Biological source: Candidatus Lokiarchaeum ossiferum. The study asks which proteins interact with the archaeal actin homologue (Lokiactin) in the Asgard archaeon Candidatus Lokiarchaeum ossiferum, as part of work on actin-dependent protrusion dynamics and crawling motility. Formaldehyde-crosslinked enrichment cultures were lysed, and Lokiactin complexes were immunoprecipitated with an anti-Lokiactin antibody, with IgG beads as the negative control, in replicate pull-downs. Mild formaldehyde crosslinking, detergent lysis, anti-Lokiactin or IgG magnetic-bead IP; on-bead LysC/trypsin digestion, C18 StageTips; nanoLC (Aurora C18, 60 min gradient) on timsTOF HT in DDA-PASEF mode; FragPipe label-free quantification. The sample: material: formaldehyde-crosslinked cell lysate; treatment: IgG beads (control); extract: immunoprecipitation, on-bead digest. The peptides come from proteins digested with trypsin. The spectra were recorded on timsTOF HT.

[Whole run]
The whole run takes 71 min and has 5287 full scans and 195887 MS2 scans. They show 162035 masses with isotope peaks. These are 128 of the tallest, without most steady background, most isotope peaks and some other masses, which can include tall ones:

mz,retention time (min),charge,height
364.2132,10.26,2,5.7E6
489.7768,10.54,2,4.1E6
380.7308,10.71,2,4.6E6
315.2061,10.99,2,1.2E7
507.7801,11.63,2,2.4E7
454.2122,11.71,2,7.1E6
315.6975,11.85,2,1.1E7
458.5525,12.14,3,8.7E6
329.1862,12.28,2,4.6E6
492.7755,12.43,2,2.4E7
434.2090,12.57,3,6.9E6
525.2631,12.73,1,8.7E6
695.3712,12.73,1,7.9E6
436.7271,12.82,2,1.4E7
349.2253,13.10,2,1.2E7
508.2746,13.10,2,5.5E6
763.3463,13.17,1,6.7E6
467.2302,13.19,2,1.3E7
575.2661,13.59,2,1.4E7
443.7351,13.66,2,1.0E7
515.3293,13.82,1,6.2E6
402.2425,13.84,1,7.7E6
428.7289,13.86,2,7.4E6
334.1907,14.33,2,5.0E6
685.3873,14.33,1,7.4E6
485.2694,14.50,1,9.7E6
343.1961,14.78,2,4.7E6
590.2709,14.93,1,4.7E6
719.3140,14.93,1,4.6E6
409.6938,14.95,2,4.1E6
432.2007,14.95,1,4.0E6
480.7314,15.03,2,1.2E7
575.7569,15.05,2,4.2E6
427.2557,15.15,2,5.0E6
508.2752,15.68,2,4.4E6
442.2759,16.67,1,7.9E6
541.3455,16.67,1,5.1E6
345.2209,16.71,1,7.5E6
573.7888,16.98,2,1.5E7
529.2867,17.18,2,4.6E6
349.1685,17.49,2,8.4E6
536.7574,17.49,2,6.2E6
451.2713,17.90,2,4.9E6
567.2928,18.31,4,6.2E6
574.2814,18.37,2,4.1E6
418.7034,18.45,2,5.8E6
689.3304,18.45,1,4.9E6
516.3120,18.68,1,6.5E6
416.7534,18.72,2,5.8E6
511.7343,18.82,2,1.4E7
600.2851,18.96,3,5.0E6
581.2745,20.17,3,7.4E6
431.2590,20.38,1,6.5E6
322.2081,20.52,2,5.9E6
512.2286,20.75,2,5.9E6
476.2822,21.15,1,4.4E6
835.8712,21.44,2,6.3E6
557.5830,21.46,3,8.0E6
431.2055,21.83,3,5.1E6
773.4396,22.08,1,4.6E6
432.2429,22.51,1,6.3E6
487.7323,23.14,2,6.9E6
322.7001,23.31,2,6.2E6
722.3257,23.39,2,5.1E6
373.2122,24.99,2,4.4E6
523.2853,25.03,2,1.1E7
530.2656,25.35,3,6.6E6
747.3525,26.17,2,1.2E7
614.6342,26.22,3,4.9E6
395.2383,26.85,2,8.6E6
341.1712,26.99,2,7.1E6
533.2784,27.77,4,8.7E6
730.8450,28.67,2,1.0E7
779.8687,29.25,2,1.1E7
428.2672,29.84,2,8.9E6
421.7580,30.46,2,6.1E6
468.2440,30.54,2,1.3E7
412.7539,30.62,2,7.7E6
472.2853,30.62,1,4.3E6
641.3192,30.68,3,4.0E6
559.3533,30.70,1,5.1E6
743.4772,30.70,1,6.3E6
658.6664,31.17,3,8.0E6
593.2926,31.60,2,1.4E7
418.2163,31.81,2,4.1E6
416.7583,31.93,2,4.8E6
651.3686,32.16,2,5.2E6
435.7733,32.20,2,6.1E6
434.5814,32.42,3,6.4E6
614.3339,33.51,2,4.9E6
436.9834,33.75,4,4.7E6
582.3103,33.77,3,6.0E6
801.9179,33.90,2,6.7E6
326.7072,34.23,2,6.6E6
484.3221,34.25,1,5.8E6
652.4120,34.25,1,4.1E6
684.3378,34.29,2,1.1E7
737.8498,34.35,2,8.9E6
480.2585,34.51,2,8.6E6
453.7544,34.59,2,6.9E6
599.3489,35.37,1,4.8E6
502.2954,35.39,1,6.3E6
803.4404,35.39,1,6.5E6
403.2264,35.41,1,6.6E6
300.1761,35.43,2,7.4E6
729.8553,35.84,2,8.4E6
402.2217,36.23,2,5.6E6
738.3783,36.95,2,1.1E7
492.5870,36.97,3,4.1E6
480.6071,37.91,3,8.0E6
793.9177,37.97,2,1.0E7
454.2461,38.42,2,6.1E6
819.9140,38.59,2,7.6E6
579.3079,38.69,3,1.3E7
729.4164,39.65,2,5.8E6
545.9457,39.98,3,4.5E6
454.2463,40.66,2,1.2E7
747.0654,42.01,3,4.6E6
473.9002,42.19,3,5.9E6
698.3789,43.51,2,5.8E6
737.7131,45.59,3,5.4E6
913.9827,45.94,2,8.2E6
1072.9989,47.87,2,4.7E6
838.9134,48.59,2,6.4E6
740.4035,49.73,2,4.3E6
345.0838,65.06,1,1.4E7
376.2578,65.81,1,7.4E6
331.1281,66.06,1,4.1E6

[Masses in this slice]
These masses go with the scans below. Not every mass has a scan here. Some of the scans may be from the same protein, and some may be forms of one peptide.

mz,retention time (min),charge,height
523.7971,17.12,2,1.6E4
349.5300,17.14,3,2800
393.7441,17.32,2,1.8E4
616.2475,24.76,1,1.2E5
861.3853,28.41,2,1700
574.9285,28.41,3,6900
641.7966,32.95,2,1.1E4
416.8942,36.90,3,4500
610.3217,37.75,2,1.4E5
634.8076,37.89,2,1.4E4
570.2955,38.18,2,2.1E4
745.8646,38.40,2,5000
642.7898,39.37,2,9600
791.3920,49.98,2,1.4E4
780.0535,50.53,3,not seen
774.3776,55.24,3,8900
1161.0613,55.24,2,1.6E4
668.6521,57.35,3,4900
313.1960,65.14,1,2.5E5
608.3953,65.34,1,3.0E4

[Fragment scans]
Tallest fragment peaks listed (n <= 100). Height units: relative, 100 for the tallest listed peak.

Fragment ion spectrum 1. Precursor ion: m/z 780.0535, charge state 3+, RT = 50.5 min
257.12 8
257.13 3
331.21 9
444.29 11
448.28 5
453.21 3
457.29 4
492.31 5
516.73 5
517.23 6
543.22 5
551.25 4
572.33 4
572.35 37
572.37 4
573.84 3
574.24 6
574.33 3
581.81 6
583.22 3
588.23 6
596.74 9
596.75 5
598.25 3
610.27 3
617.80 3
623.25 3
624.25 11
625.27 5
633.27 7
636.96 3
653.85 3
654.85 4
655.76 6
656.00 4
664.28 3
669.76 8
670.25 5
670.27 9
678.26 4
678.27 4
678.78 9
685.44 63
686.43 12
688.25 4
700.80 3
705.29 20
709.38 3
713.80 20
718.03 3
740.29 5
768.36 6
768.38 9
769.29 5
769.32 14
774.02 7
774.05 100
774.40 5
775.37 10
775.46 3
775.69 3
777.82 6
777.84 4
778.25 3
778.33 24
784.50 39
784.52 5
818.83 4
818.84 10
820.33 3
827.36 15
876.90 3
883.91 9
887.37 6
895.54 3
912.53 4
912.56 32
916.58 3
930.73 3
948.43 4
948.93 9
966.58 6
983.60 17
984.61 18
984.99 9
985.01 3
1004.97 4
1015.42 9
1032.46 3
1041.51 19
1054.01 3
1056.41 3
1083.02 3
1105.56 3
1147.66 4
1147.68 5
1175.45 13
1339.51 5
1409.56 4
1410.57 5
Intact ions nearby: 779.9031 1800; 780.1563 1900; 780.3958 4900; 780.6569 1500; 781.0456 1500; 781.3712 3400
Best match: QQNDDRFQC[+57.0215]YAQVIQIVGR
Assignment confidence: very high
Protein: Small ribosomal subunit protein eS28 (rps28e, A0ABY6HNA2)
Peak labels: [(331.21, "y3+"), (444.29, "y4+"), (572.35, "y5+"), (685.44, "y6+"), (784.50, "y7+"), (912.56, "y8+"), (983.60, "y9+"), (492.31, "y9++"), (573.84, "y10++"), (653.85, "y11++"), (1041.51, "y17++"), (1105.56, "y18++"), (257.13, "b2+"), (1032.46, "b8+"), (516.73, "b8++"), (596.74, "b9++"), (678.27, "b10++"), (713.80, "b11++"), (777.82, "b12++"), (827.36, "b13++"), (883.91, "b14++"), (1054.01, "b17++"), (895.54, "y8-NH3+"), (448.28, "y8-NH3++"), (966.58, "y9-NH3+"), (709.38, "y12-NH3++"), (583.22, "b5-H2O+"), (740.29, "b6-NH3+"), (887.37, "b7-NH3+"), (1015.42, "b8-NH3+"), (1175.45, "b9-NH3+"), (588.23, "b9-NH3++"), (669.76, "b10-NH3++"), (1409.56, "b11-NH3+"), (705.29, "b11-NH3++"), (769.32, "b12-NH3++"), (818.84, "b13-NH3++"), (774.05, "precursor-H2O+++"), (517.23, "b8++ iso1"), (670.27, "b10-NH3++ iso1"), (984.61, "y9+ iso1"), (1410.57, "b11-NH3+ iso1")]

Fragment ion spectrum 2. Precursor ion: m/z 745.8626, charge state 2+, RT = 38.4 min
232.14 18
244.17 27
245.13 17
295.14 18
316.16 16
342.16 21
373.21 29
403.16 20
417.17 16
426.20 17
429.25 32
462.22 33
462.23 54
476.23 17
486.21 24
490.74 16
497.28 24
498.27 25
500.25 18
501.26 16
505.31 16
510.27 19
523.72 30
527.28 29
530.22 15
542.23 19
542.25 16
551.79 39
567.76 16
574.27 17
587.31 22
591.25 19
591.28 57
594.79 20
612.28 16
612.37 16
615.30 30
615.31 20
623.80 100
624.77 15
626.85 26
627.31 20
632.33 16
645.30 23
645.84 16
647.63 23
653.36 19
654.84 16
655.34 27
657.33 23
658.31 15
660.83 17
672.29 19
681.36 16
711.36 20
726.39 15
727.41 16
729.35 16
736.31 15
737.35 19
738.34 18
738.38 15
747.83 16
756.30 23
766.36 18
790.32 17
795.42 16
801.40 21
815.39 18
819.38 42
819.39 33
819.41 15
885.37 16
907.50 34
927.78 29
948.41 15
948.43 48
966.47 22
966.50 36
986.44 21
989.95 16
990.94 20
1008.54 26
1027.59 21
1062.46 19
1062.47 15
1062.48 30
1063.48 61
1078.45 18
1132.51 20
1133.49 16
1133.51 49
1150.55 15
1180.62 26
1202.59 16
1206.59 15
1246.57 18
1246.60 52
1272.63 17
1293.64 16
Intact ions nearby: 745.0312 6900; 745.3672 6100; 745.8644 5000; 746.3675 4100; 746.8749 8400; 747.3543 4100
Best match: LMIANEDLEETGR
Assignment confidence: very high
Protein: Uncharacterized protein (NEF87_000650, A0ABY6HLI5)
Peak labels: [(232.14, "y2+"), (462.23, "y4+"), (591.28, "y5+"), (819.38, "y7+"), (948.43, "y8+"), (1062.47, "y9+"), (1133.51, "y10+"), (1246.60, "y11+"), (623.80, "y11++"), (245.13, "b2+"), (429.25, "b4+"), (316.16, "y3-NH3+"), (615.30, "y11-NH3++"), (737.35, "precursor-NH3++")]

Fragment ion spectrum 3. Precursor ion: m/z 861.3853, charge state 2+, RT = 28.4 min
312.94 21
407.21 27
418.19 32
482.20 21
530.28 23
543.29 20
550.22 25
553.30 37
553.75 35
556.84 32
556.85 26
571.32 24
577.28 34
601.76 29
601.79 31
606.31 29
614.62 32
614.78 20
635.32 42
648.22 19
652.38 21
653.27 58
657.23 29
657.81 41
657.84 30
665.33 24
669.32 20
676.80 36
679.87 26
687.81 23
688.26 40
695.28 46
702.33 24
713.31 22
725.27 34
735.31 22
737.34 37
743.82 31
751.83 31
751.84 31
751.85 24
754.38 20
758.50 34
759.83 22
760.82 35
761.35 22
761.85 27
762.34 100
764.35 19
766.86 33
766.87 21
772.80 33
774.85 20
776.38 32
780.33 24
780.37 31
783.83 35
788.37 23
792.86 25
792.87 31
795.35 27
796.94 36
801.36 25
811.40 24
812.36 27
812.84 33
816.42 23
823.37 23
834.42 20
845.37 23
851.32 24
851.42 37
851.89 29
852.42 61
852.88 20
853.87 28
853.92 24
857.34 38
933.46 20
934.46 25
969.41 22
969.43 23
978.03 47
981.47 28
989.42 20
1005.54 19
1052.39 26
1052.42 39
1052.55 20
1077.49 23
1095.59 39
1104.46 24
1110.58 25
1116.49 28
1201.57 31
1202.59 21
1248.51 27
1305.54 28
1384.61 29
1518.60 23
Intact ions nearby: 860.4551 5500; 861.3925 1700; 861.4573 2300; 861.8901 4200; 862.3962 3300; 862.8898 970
Best match: ISHC[+57.0215]ENVEFASDVSK
Assignment confidence: high
Protein: Uncharacterized protein (NEF87_000650, A0ABY6HLI5)
Peak labels: [(606.31, "y6+"), (981.47, "y9+"), (1384.61, "y12+"), (761.35, "y13++"), (969.41, "b8+"), (1116.49, "b9+"), (695.28, "b12++"), (550.22, "b9-NH3++"), (852.88, "precursor-NH3++"), (761.85, "y13++ iso1")]

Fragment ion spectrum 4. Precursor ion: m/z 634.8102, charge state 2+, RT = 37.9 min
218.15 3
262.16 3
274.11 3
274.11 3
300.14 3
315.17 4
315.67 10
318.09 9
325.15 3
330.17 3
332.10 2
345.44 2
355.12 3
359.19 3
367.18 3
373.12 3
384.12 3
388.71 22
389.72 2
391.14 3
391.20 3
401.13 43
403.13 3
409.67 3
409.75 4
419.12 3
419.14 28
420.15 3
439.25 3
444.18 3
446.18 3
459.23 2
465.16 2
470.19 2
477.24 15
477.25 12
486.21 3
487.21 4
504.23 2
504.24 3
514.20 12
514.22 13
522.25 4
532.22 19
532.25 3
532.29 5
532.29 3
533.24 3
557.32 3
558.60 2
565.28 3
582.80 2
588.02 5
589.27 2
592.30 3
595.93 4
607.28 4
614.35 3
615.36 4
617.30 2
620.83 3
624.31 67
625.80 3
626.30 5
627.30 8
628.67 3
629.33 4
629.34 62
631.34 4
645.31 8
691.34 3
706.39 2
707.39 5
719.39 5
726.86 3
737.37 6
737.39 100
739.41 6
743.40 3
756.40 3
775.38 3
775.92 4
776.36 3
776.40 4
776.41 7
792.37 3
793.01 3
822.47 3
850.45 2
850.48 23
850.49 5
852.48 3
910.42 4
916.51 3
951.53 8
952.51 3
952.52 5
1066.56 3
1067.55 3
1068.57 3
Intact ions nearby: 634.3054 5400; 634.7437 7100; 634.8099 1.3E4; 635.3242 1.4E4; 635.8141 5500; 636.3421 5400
Best match: no reliable match

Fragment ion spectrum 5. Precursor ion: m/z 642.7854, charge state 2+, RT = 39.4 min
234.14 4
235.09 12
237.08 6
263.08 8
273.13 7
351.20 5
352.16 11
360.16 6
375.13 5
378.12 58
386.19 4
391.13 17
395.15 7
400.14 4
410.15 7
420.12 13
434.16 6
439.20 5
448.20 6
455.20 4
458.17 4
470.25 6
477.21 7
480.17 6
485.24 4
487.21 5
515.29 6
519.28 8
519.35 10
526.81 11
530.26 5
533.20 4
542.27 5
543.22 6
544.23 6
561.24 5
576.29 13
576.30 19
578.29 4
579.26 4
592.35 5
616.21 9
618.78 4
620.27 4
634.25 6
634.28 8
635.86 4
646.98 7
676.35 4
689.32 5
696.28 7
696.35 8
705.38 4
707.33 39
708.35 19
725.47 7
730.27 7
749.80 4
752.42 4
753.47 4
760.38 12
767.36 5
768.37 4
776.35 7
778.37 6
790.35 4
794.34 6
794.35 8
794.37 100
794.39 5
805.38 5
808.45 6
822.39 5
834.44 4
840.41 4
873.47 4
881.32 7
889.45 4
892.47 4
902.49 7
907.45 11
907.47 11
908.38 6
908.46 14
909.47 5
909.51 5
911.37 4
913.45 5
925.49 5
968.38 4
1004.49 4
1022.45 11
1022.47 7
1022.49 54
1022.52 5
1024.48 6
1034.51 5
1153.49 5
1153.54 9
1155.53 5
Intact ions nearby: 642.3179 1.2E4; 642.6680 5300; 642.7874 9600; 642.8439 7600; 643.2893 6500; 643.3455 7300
Best match: MMDISMGDAVSK
Assignment confidence: very high
Protein: Uncharacterized protein (NEF87_000650, A0ABY6HLI5)
Peak labels: [(519.28, "y5+"), (576.30, "y6+"), (707.33, "y7+"), (794.37, "y8+"), (907.45, "y9+"), (1022.49, "y10+"), (1153.54, "y11+"), (263.08, "b2+"), (378.12, "b3+"), (881.32, "b8+"), (689.32, "y7-H2O+"), (776.35, "y8-H2O+"), (889.45, "y9-H2O+"), (1004.49, "y10-H2O+"), (235.09, "a2+"), (634.28, "precursor-NH3++")]

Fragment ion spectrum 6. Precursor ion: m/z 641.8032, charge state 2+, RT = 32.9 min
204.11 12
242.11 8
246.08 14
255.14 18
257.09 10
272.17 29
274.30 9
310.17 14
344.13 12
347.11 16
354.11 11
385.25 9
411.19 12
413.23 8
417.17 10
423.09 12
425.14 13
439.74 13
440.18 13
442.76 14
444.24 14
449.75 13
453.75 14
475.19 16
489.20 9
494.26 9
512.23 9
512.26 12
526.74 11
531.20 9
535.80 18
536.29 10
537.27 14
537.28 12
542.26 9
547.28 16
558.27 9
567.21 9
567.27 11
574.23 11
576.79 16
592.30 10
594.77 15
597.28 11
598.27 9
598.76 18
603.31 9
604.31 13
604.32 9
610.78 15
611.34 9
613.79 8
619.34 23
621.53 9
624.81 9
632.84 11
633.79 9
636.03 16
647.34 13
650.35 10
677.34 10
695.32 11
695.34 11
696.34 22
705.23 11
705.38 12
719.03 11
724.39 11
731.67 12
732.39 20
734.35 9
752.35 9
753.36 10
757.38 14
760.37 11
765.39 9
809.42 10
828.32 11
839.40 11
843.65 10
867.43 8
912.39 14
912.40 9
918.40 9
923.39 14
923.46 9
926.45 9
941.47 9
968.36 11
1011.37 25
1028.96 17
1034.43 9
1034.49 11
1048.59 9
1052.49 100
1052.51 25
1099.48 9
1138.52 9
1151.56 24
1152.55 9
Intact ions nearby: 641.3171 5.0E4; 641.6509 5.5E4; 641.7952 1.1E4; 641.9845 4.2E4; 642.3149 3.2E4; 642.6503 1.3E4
Best match: MVEDIAQEYGK
Assignment confidence: very high
Protein: SDR family oxidoreductase (NEF87_002424, A0ABY6HUL1)
Peak labels: [(695.34, "y6+"), (923.46, "y8+"), (1052.49, "y9+"), (526.74, "y9++"), (1151.56, "y10+"), (475.19, "b4+"), (677.34, "y6-H2O+"), (1034.49, "y9-H2O+"), (567.27, "y10-H2O++")]

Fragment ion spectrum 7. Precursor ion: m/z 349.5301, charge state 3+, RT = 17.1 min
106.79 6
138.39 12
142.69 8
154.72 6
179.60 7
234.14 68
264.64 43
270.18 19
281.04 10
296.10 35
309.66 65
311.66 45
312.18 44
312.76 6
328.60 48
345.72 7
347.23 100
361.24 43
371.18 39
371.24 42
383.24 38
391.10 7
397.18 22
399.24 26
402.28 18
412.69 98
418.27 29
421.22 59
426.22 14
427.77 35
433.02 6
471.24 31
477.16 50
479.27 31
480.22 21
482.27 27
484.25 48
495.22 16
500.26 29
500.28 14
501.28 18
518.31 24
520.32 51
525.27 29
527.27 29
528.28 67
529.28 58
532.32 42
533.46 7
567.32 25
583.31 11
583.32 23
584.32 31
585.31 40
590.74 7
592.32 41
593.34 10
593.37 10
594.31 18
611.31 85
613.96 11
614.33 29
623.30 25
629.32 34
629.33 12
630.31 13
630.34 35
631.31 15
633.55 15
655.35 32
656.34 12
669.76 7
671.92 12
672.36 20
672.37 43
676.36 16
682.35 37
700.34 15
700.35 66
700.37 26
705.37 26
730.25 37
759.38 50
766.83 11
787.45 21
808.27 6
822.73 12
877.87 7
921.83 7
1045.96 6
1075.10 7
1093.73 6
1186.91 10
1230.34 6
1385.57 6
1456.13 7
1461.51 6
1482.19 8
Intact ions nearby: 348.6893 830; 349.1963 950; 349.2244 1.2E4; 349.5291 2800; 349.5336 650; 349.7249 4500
Best match: LREETAISK
Assignment confidence: high
Protein: Uncharacterized protein (NEF87_001535, A0ABY6HP08)
Peak labels: [(347.23, "y3+"), (418.27, "y4+"), (399.24, "b3+"), (528.28, "b4+"), (264.64, "b4++"), (629.33, "b5+"), (700.37, "b6+"), (682.35, "b6-H2O+"), (371.24, "a3+"), (672.37, "a6+")]

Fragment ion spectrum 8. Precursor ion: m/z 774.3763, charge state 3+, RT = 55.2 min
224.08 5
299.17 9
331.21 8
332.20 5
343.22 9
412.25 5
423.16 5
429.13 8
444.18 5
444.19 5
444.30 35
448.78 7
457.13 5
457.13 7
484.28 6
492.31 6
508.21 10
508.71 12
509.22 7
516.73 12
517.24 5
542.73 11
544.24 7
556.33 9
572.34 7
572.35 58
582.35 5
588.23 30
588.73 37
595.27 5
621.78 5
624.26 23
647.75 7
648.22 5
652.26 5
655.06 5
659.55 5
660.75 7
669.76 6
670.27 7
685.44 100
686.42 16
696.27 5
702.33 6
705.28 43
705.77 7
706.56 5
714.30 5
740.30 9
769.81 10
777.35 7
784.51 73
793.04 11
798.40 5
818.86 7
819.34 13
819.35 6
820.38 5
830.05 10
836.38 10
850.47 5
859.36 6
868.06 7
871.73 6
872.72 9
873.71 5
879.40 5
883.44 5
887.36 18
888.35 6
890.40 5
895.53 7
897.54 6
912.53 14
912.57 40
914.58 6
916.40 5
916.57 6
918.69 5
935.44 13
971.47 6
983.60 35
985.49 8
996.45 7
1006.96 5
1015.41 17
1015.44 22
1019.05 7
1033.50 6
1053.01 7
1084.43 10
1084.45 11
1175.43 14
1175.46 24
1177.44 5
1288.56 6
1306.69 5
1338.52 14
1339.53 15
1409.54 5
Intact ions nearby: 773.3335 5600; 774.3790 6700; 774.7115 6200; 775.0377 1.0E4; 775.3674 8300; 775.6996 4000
Relative to scan 1, the neutral mass is about 17.03 Da lighter. The peaks in common include that scan's y3+, y4+, y5+, y6+, y7+, y8+, y9+ and y9++. Shifted by that mass, divided by the ion's charge: scan 1's b8+ to 1015.41, b9++ to 588.23, b10++ to 669.76, b11++ to 705.28.
Best match: [-17.0265]-QQNDDRFQC[+57.0215]YAQVIQIVGR
Assignment confidence: very high
Protein: Small ribosomal subunit protein eS28 (rps28e, A0ABY6HNA2)
Peak labels: [(331.21, "y3+"), (444.30, "y4+"), (572.35, "y5+"), (685.44, "y6+"), (343.22, "y6++"), (784.51, "y7+"), (912.57, "y8+"), (983.60, "y9+"), (492.31, "y9++"), (1306.69, "y11+"), (740.30, "b6+"), (887.36, "b7+"), (444.18, "b7++"), (1015.41, "b8+"), (1175.46, "b9+"), (588.23, "b9++"), (1338.52, "b10+"), (669.76, "b10++"), (1409.54, "b11+"), (705.28, "b11++"), (895.53, "y8-NH3+"), (660.75, "b10-H2O++"), (696.27, "b11-H2O++"), (588.73, "b9++ iso1"), (670.27, "b10++ iso1"), (1339.53, "b10+ iso1")]

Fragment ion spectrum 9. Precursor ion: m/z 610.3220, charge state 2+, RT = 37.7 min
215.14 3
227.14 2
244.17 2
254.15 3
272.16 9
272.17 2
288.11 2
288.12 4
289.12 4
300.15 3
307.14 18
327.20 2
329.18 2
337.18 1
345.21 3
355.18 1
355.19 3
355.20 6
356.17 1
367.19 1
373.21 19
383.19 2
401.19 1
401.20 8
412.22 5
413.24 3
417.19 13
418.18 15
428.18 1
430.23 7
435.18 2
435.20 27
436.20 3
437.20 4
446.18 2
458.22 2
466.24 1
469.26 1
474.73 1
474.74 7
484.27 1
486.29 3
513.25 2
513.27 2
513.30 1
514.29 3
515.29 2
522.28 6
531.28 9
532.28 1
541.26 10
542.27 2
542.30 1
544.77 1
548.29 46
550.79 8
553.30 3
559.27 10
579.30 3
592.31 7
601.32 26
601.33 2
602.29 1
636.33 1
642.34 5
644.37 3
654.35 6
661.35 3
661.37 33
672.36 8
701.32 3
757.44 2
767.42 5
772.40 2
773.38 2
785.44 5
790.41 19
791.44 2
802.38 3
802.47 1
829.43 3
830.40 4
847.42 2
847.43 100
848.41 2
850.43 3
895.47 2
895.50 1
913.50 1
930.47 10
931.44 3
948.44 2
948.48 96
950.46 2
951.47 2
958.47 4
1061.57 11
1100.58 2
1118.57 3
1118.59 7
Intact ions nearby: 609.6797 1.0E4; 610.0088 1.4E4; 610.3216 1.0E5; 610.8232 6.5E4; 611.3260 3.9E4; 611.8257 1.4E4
Best match: TGLTGEILQC[+57.0215]K
Assignment confidence: very high
Protein: Small ribosomal subunit protein eS28 (rps28e, A0ABY6HNA2)
Peak labels: [(307.14, "y2+"), (435.20, "y3+"), (548.29, "y4+"), (661.37, "y5+"), (790.41, "y6+"), (847.43, "y7+"), (948.48, "y8+"), (474.74, "y8++"), (1061.57, "y9+"), (531.28, "y9++"), (1118.59, "y10+"), (272.16, "b3+"), (373.21, "b4+"), (430.23, "b5+"), (559.27, "b6+"), (672.36, "b7+"), (785.44, "b8+"), (913.50, "b9+"), (417.19, "y3-H2O+"), (418.18, "y3-NH3+"), (772.40, "y6-H2O+"), (773.38, "y6-NH3+"), (829.43, "y7-H2O+"), (830.40, "y7-NH3+"), (930.47, "y8-H2O+"), (931.44, "y8-NH3+"), (522.28, "y9-H2O++"), (1100.58, "y10-H2O+"), (550.79, "y10-H2O++"), (254.15, "b3-H2O+"), (355.20, "b4-H2O+"), (412.22, "b5-H2O+"), (541.26, "b6-H2O+"), (654.35, "b7-H2O+"), (767.42, "b8-H2O+"), (895.50, "b9-H2O+"), (244.17, "a3+"), (345.21, "a4+"), (644.37, "a7+"), (757.44, "a8+"), (601.32, "precursor-H2O++"), (288.12, "internal-TGE"), (300.15, "internal-GEI"), (329.18, "internal-GLTG"), (401.20, "internal-LTGE"), (413.24, "internal-GEIL"), (484.27, "internal-EILQ")]

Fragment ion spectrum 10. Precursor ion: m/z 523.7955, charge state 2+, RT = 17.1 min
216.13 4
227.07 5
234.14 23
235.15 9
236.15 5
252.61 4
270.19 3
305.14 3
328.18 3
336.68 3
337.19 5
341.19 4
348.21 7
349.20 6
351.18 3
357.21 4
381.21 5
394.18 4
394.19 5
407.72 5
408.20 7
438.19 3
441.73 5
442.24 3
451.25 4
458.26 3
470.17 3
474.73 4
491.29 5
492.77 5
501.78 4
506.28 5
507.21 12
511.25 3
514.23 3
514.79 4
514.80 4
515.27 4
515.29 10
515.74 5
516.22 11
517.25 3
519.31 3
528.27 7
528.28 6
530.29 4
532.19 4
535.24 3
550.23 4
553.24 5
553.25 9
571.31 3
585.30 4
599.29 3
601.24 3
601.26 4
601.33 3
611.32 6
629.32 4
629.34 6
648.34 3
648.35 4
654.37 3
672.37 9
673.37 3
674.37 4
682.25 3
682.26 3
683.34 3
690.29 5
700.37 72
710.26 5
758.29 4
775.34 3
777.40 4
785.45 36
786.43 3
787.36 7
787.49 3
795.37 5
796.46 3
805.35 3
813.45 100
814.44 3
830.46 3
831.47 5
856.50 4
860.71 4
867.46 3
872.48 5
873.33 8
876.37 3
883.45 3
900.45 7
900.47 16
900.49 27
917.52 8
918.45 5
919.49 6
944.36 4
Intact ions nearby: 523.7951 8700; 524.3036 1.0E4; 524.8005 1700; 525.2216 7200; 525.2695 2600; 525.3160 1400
Same neutral mass as scan 7, in a different charge state and at about the same time. The peaks in common include that scan's b4+, b5+ and b6+.
Best match: LREETAISK
Assignment confidence: very high
Protein: Uncharacterized protein (NEF87_001535, A0ABY6HP08)
Peak labels: [(234.14, "y2+"), (519.31, "y5+"), (648.35, "y6+"), (777.40, "y7+"), (270.19, "b2+"), (528.28, "b4+"), (629.32, "b5+"), (700.37, "b6+"), (813.45, "b7+"), (900.49, "b8+"), (458.26, "y8-H2O++"), (511.25, "b4-NH3+"), (611.32, "b5-H2O+"), (683.34, "b6-NH3+"), (883.45, "b8-NH3+"), (441.73, "b8-H2O++"), (601.33, "a5+"), (785.45, "a7+"), (872.48, "a8+"), (514.79, "precursor-H2O++"), (515.29, "precursor-NH3++")]

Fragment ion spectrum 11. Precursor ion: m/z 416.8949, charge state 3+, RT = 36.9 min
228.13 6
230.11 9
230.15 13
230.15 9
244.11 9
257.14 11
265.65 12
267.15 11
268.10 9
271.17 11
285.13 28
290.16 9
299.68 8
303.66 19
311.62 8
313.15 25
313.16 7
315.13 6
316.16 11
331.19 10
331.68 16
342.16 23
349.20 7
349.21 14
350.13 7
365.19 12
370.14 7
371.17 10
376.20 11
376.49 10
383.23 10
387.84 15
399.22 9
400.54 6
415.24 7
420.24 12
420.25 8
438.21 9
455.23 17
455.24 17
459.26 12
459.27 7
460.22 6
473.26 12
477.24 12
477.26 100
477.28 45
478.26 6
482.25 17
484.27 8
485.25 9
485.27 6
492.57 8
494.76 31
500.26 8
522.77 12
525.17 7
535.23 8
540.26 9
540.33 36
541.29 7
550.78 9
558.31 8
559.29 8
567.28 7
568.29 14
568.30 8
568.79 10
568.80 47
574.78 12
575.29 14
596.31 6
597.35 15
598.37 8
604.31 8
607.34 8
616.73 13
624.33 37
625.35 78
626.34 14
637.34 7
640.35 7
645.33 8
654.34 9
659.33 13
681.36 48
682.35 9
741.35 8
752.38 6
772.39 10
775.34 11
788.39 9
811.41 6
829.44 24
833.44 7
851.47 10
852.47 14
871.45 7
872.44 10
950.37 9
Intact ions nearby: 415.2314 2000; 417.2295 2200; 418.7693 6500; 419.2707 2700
Best match: IFHGIGFGATTK
Assignment confidence: very high
Protein: Carbamoyl phosphate synthase small chain (carA, A0ABY6HPH5)
Peak labels: [(349.21, "y3+"), (420.25, "y4+"), (477.26, "y5+"), (624.33, "y6+"), (681.36, "y7+"), (851.47, "y9+"), (494.76, "y10++"), (568.30, "y11++"), (455.24, "b4+"), (625.35, "b6+"), (829.44, "b8+"), (230.15, "y2-H2O+"), (331.19, "y3-H2O+"), (459.26, "y5-H2O+"), (833.44, "y9-H2O+"), (559.29, "y11-H2O++"), (607.34, "b6-H2O+"), (811.41, "b8-H2O+"), (597.35, "a6+"), (230.11, "internal-GAT"), (342.16, "internal-FHG"), (365.19, "internal-HGIG")]

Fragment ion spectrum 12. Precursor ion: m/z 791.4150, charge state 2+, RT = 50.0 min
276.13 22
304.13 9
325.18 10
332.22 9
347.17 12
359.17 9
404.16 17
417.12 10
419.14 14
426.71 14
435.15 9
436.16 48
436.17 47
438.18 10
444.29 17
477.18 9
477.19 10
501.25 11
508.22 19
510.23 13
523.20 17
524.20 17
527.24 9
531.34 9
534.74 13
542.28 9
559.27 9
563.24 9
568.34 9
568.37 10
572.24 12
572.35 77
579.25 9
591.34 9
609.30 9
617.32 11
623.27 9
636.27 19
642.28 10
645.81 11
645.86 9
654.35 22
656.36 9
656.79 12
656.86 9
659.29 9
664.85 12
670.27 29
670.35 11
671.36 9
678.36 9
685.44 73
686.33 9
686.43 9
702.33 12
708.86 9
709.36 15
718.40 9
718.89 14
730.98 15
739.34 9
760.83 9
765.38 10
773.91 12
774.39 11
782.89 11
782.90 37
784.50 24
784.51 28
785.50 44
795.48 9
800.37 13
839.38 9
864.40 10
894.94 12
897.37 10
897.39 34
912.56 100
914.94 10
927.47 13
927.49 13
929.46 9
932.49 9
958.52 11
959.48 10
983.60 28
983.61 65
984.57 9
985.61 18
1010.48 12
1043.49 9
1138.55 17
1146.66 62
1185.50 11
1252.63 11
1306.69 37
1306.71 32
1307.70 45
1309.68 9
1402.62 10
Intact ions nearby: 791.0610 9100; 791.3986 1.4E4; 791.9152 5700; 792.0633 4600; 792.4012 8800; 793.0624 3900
Against scan 1, this peptide measures about 756.32 Da lighter. Recurring here: that scan's y4+, y5+, y6+, y7+, y8+ and y9+. Moved by the same mass: scan 1's b8+ to 276.13 (b2+ here).
Best match: FQC[+57.0215]YAQVIQIVGR
Assignment confidence: very high
Protein: Small ribosomal subunit protein eS28 (rps28e, A0ABY6HNA2)
Peak labels: [(444.29, "y4+"), (572.35, "y5+"), (685.44, "y6+"), (784.50, "y7+"), (912.56, "y8+"), (983.60, "y9+"), (1146.66, "y10+"), (1306.69, "y11+"), (276.13, "b2+"), (436.16, "b3+"), (670.27, "b5+"), (897.39, "b7+"), (1010.48, "b8+"), (1138.55, "b9+"), (709.36, "y12-NH3++"), (419.14, "b3-NH3+"), (782.90, "precursor-NH3++")]

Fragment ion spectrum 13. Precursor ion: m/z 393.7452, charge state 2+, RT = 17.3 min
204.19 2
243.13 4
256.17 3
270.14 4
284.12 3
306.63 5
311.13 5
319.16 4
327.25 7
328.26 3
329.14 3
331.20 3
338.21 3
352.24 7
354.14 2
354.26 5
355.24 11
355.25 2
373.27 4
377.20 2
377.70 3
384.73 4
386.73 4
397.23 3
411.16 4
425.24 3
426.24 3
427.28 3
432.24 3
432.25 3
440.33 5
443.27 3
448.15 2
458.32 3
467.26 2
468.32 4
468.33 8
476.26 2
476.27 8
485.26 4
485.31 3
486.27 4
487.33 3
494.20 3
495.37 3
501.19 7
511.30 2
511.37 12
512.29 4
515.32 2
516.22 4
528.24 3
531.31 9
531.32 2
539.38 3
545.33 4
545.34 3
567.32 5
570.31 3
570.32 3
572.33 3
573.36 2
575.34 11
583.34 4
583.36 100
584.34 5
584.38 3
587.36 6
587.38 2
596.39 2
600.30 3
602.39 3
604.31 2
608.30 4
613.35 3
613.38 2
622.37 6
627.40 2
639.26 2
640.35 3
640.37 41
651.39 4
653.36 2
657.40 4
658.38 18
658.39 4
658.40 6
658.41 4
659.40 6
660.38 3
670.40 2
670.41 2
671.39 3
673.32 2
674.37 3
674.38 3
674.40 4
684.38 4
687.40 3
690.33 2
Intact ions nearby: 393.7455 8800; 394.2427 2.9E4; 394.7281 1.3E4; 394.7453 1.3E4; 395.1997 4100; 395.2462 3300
Best match: VRVLDGK
Assignment confidence: moderate
Protein: Small ribosomal subunit protein eS28 (rps28e, A0ABY6HNA2), if the peptide is right
Peak labels: [(319.16, "y3+"), (432.24, "y4+"), (531.31, "y5+"), (355.25, "b3+"), (468.33, "b4+"), (583.36, "b5+"), (640.37, "b6+"), (670.40, "y6-NH3+"), (338.21, "b3-NH3+"), (622.37, "b6-H2O+"), (327.25, "a3+"), (440.33, "a4+"), (384.73, "precursor-H2O++")]

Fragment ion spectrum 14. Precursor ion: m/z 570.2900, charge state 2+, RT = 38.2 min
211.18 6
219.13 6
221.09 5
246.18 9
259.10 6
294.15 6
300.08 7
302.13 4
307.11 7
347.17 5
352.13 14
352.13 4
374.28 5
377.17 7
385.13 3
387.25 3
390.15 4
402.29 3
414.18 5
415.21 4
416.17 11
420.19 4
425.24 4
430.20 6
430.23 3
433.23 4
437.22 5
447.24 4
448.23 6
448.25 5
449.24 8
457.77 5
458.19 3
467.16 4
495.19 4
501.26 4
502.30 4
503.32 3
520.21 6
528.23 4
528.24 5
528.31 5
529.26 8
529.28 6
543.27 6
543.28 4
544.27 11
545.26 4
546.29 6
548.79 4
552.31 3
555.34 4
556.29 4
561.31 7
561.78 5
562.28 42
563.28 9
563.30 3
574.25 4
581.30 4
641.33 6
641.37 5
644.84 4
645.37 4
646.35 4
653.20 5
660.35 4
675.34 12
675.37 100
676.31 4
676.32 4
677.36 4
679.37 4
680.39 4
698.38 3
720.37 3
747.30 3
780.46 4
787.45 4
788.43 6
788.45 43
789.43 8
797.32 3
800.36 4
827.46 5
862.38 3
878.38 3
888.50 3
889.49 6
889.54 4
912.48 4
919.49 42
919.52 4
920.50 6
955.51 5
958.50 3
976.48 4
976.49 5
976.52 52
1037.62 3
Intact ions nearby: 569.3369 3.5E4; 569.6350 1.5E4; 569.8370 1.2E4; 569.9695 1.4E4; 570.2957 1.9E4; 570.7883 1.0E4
Best match: YGMLLNSDVK
Assignment confidence: very high
Protein: Uncharacterized protein (NEF87_001535, A0ABY6HP08)
Peak labels: [(246.18, "y2+"), (448.25, "y4+"), (562.28, "y5+"), (675.37, "y6+"), (788.45, "y7+"), (919.49, "y8+"), (976.52, "y9+"), (352.13, "b3+"), (430.23, "y4-H2O+"), (544.27, "y5-H2O+"), (545.26, "y5-NH3+"), (958.50, "y9-H2O+"), (561.78, "precursor-NH3++"), (430.20, "internal-LNSD")]

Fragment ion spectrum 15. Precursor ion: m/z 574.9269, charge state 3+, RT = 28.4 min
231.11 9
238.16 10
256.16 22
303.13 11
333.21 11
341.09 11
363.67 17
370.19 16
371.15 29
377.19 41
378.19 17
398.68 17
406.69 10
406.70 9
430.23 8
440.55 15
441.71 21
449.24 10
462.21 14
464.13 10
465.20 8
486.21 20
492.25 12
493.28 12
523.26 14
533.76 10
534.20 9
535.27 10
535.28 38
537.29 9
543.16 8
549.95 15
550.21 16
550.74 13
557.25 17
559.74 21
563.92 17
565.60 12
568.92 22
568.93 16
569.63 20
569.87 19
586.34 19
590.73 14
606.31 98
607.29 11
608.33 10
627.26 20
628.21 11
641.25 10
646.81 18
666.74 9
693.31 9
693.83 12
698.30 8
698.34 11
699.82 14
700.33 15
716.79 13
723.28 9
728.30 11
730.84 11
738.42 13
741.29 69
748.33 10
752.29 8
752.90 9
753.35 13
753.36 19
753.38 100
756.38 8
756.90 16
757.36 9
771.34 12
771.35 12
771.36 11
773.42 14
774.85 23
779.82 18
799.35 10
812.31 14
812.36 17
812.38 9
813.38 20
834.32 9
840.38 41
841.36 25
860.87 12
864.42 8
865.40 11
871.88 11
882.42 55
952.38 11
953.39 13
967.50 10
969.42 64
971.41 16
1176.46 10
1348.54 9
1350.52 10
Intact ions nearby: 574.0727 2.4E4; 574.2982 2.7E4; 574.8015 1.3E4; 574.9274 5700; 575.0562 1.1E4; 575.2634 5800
Best match: ISHC[+57.0215]ENVEFASDVSK via the M+1 peak
Assignment confidence: high
Protein: Uncharacterized protein (NEF87_000650, A0ABY6HLI5)
Peak labels: [(333.21, "y3+"), (535.27, "y5+"), (606.31, "y6+"), (753.38, "y7+"), (377.19, "y7++"), (882.42, "y8+"), (441.71, "y8++"), (462.21, "y12+++"), (627.26, "b5+"), (741.29, "b6+"), (371.15, "b6++"), (840.38, "b7+"), (969.42, "b8+"), (430.23, "y4-H2O+"), (864.42, "y8-H2O+"), (865.40, "y8-NH3+"), (723.28, "b6-H2O+"), (952.38, "b8-NH3+"), (779.82, "b14-NH3++"), (568.93, "precursor-NH3+++"), (953.39, "b8-NH3+ iso1")]

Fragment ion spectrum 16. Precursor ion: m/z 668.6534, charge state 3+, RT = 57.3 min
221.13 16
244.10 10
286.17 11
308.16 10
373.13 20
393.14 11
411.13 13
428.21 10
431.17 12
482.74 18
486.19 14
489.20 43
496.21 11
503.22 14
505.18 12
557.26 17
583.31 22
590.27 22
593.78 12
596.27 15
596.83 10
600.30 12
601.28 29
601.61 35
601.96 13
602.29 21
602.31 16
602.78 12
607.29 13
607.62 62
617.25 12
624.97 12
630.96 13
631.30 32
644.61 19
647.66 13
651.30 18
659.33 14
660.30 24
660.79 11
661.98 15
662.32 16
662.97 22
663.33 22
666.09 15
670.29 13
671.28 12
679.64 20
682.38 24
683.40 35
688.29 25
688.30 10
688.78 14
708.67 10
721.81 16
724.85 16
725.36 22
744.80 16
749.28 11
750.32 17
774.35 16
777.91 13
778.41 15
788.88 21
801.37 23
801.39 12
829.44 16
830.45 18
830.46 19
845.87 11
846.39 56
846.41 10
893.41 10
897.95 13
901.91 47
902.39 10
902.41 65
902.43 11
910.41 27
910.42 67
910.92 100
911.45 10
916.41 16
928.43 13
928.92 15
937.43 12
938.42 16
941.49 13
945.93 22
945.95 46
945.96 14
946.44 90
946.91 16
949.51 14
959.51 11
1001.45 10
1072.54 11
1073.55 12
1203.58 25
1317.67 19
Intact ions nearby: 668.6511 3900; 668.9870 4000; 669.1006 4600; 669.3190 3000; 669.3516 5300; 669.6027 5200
Best match: IAQDEMIMNEFVEHLGK
Assignment confidence: very high
Protein: Protein pelota homolog (pelA, A0ABY6HR52)
Peak labels: [(583.31, "y5+"), (682.38, "y6+"), (829.44, "y7+"), (1072.54, "y9+"), (1203.58, "y10+"), (602.29, "y10++"), (788.88, "y13++"), (846.39, "y14++"), (910.42, "y15++"), (607.29, "y15+++"), (945.95, "y16++"), (630.96, "y16+++"), (428.21, "b4+"), (557.26, "b5+"), (688.30, "b6+"), (801.39, "b7+"), (941.49, "y8-NH3+"), (593.78, "y10-NH3++"), (901.91, "y15-NH3++"), (937.43, "y16-NH3++"), (670.29, "b6-H2O+"), (671.28, "b6-NH3+"), (660.30, "a6+"), (662.97, "precursor-NH3+++"), (373.13, "internal-QDE"), (489.20, "internal-DEMI"), (902.41, "y15-NH3++ iso1"), (910.92, "y15++ iso1"), (1073.55, "y9+ iso1")]

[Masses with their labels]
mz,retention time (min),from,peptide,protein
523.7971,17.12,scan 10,LREETAISK,Uncharacterized protein (A0ABY6HP08)
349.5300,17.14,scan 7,LREETAISK,Uncharacterized protein (A0ABY6HP08)
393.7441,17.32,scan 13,VRVLDGK (uncertain),"rps28e, if the peptide is right"
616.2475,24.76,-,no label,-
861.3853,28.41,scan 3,ISHC[+57.0215]ENVEFASDVSK,Uncharacterized protein (A0ABY6HLI5)
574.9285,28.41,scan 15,ISHC[+57.0215]ENVEFASDVSK via the M+1 peak,Uncharacterized protein (A0ABY6HLI5)
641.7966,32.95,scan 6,MVEDIAQEYGK,SDR family oxidoreductase (A0ABY6HUL1)
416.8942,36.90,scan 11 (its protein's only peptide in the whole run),IFHGIGFGATTK,carA (rests on one peptide)
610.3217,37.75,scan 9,TGLTGEILQC[+57.0215]K,rps28e
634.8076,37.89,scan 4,no label,-
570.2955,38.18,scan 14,YGMLLNSDVK,Uncharacterized protein (A0ABY6HP08)
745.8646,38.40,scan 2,LMIANEDLEETGR,Uncharacterized protein (A0ABY6HLI5)
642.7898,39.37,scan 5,MMDISMGDAVSK,Uncharacterized protein (A0ABY6HLI5)
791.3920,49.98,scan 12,FQC[+57.0215]YAQVIQIVGR,rps28e
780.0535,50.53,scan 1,QQNDDRFQC[+57.0215]YAQVIQIVGR,rps28e
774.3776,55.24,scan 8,[-17.0265]-QQNDDRFQC[+57.0215]YAQVIQIVGR,rps28e
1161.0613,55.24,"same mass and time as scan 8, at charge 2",[-17.0265]-QQNDDRFQC[+57.0215]YAQVIQIVGR,rps28e
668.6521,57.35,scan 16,IAQDEMIMNEFVEHLGK,pelA
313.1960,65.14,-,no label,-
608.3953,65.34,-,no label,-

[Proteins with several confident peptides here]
- Scans 1, 8, 9 and 12: 3 peptides of Small ribosomal subunit protein eS28 (rps28e, A0ABY6HNA2). These scans cover residues 7-36 of its 77 residues. Scan 13 may belong here too.
- Scans 2, 3, 5 and 15: 3 peptides of Uncharacterized protein (NEF87_000650, A0ABY6HLI5). These scans cover residues 31-42, 79-91 and 95-109 of its 155 residues.
- Scans 7, 10 and 14: 2 peptides of Uncharacterized protein (NEF87_001535, A0ABY6HP08). These scans cover residues 127-136 and 143-151 of its 377 residues.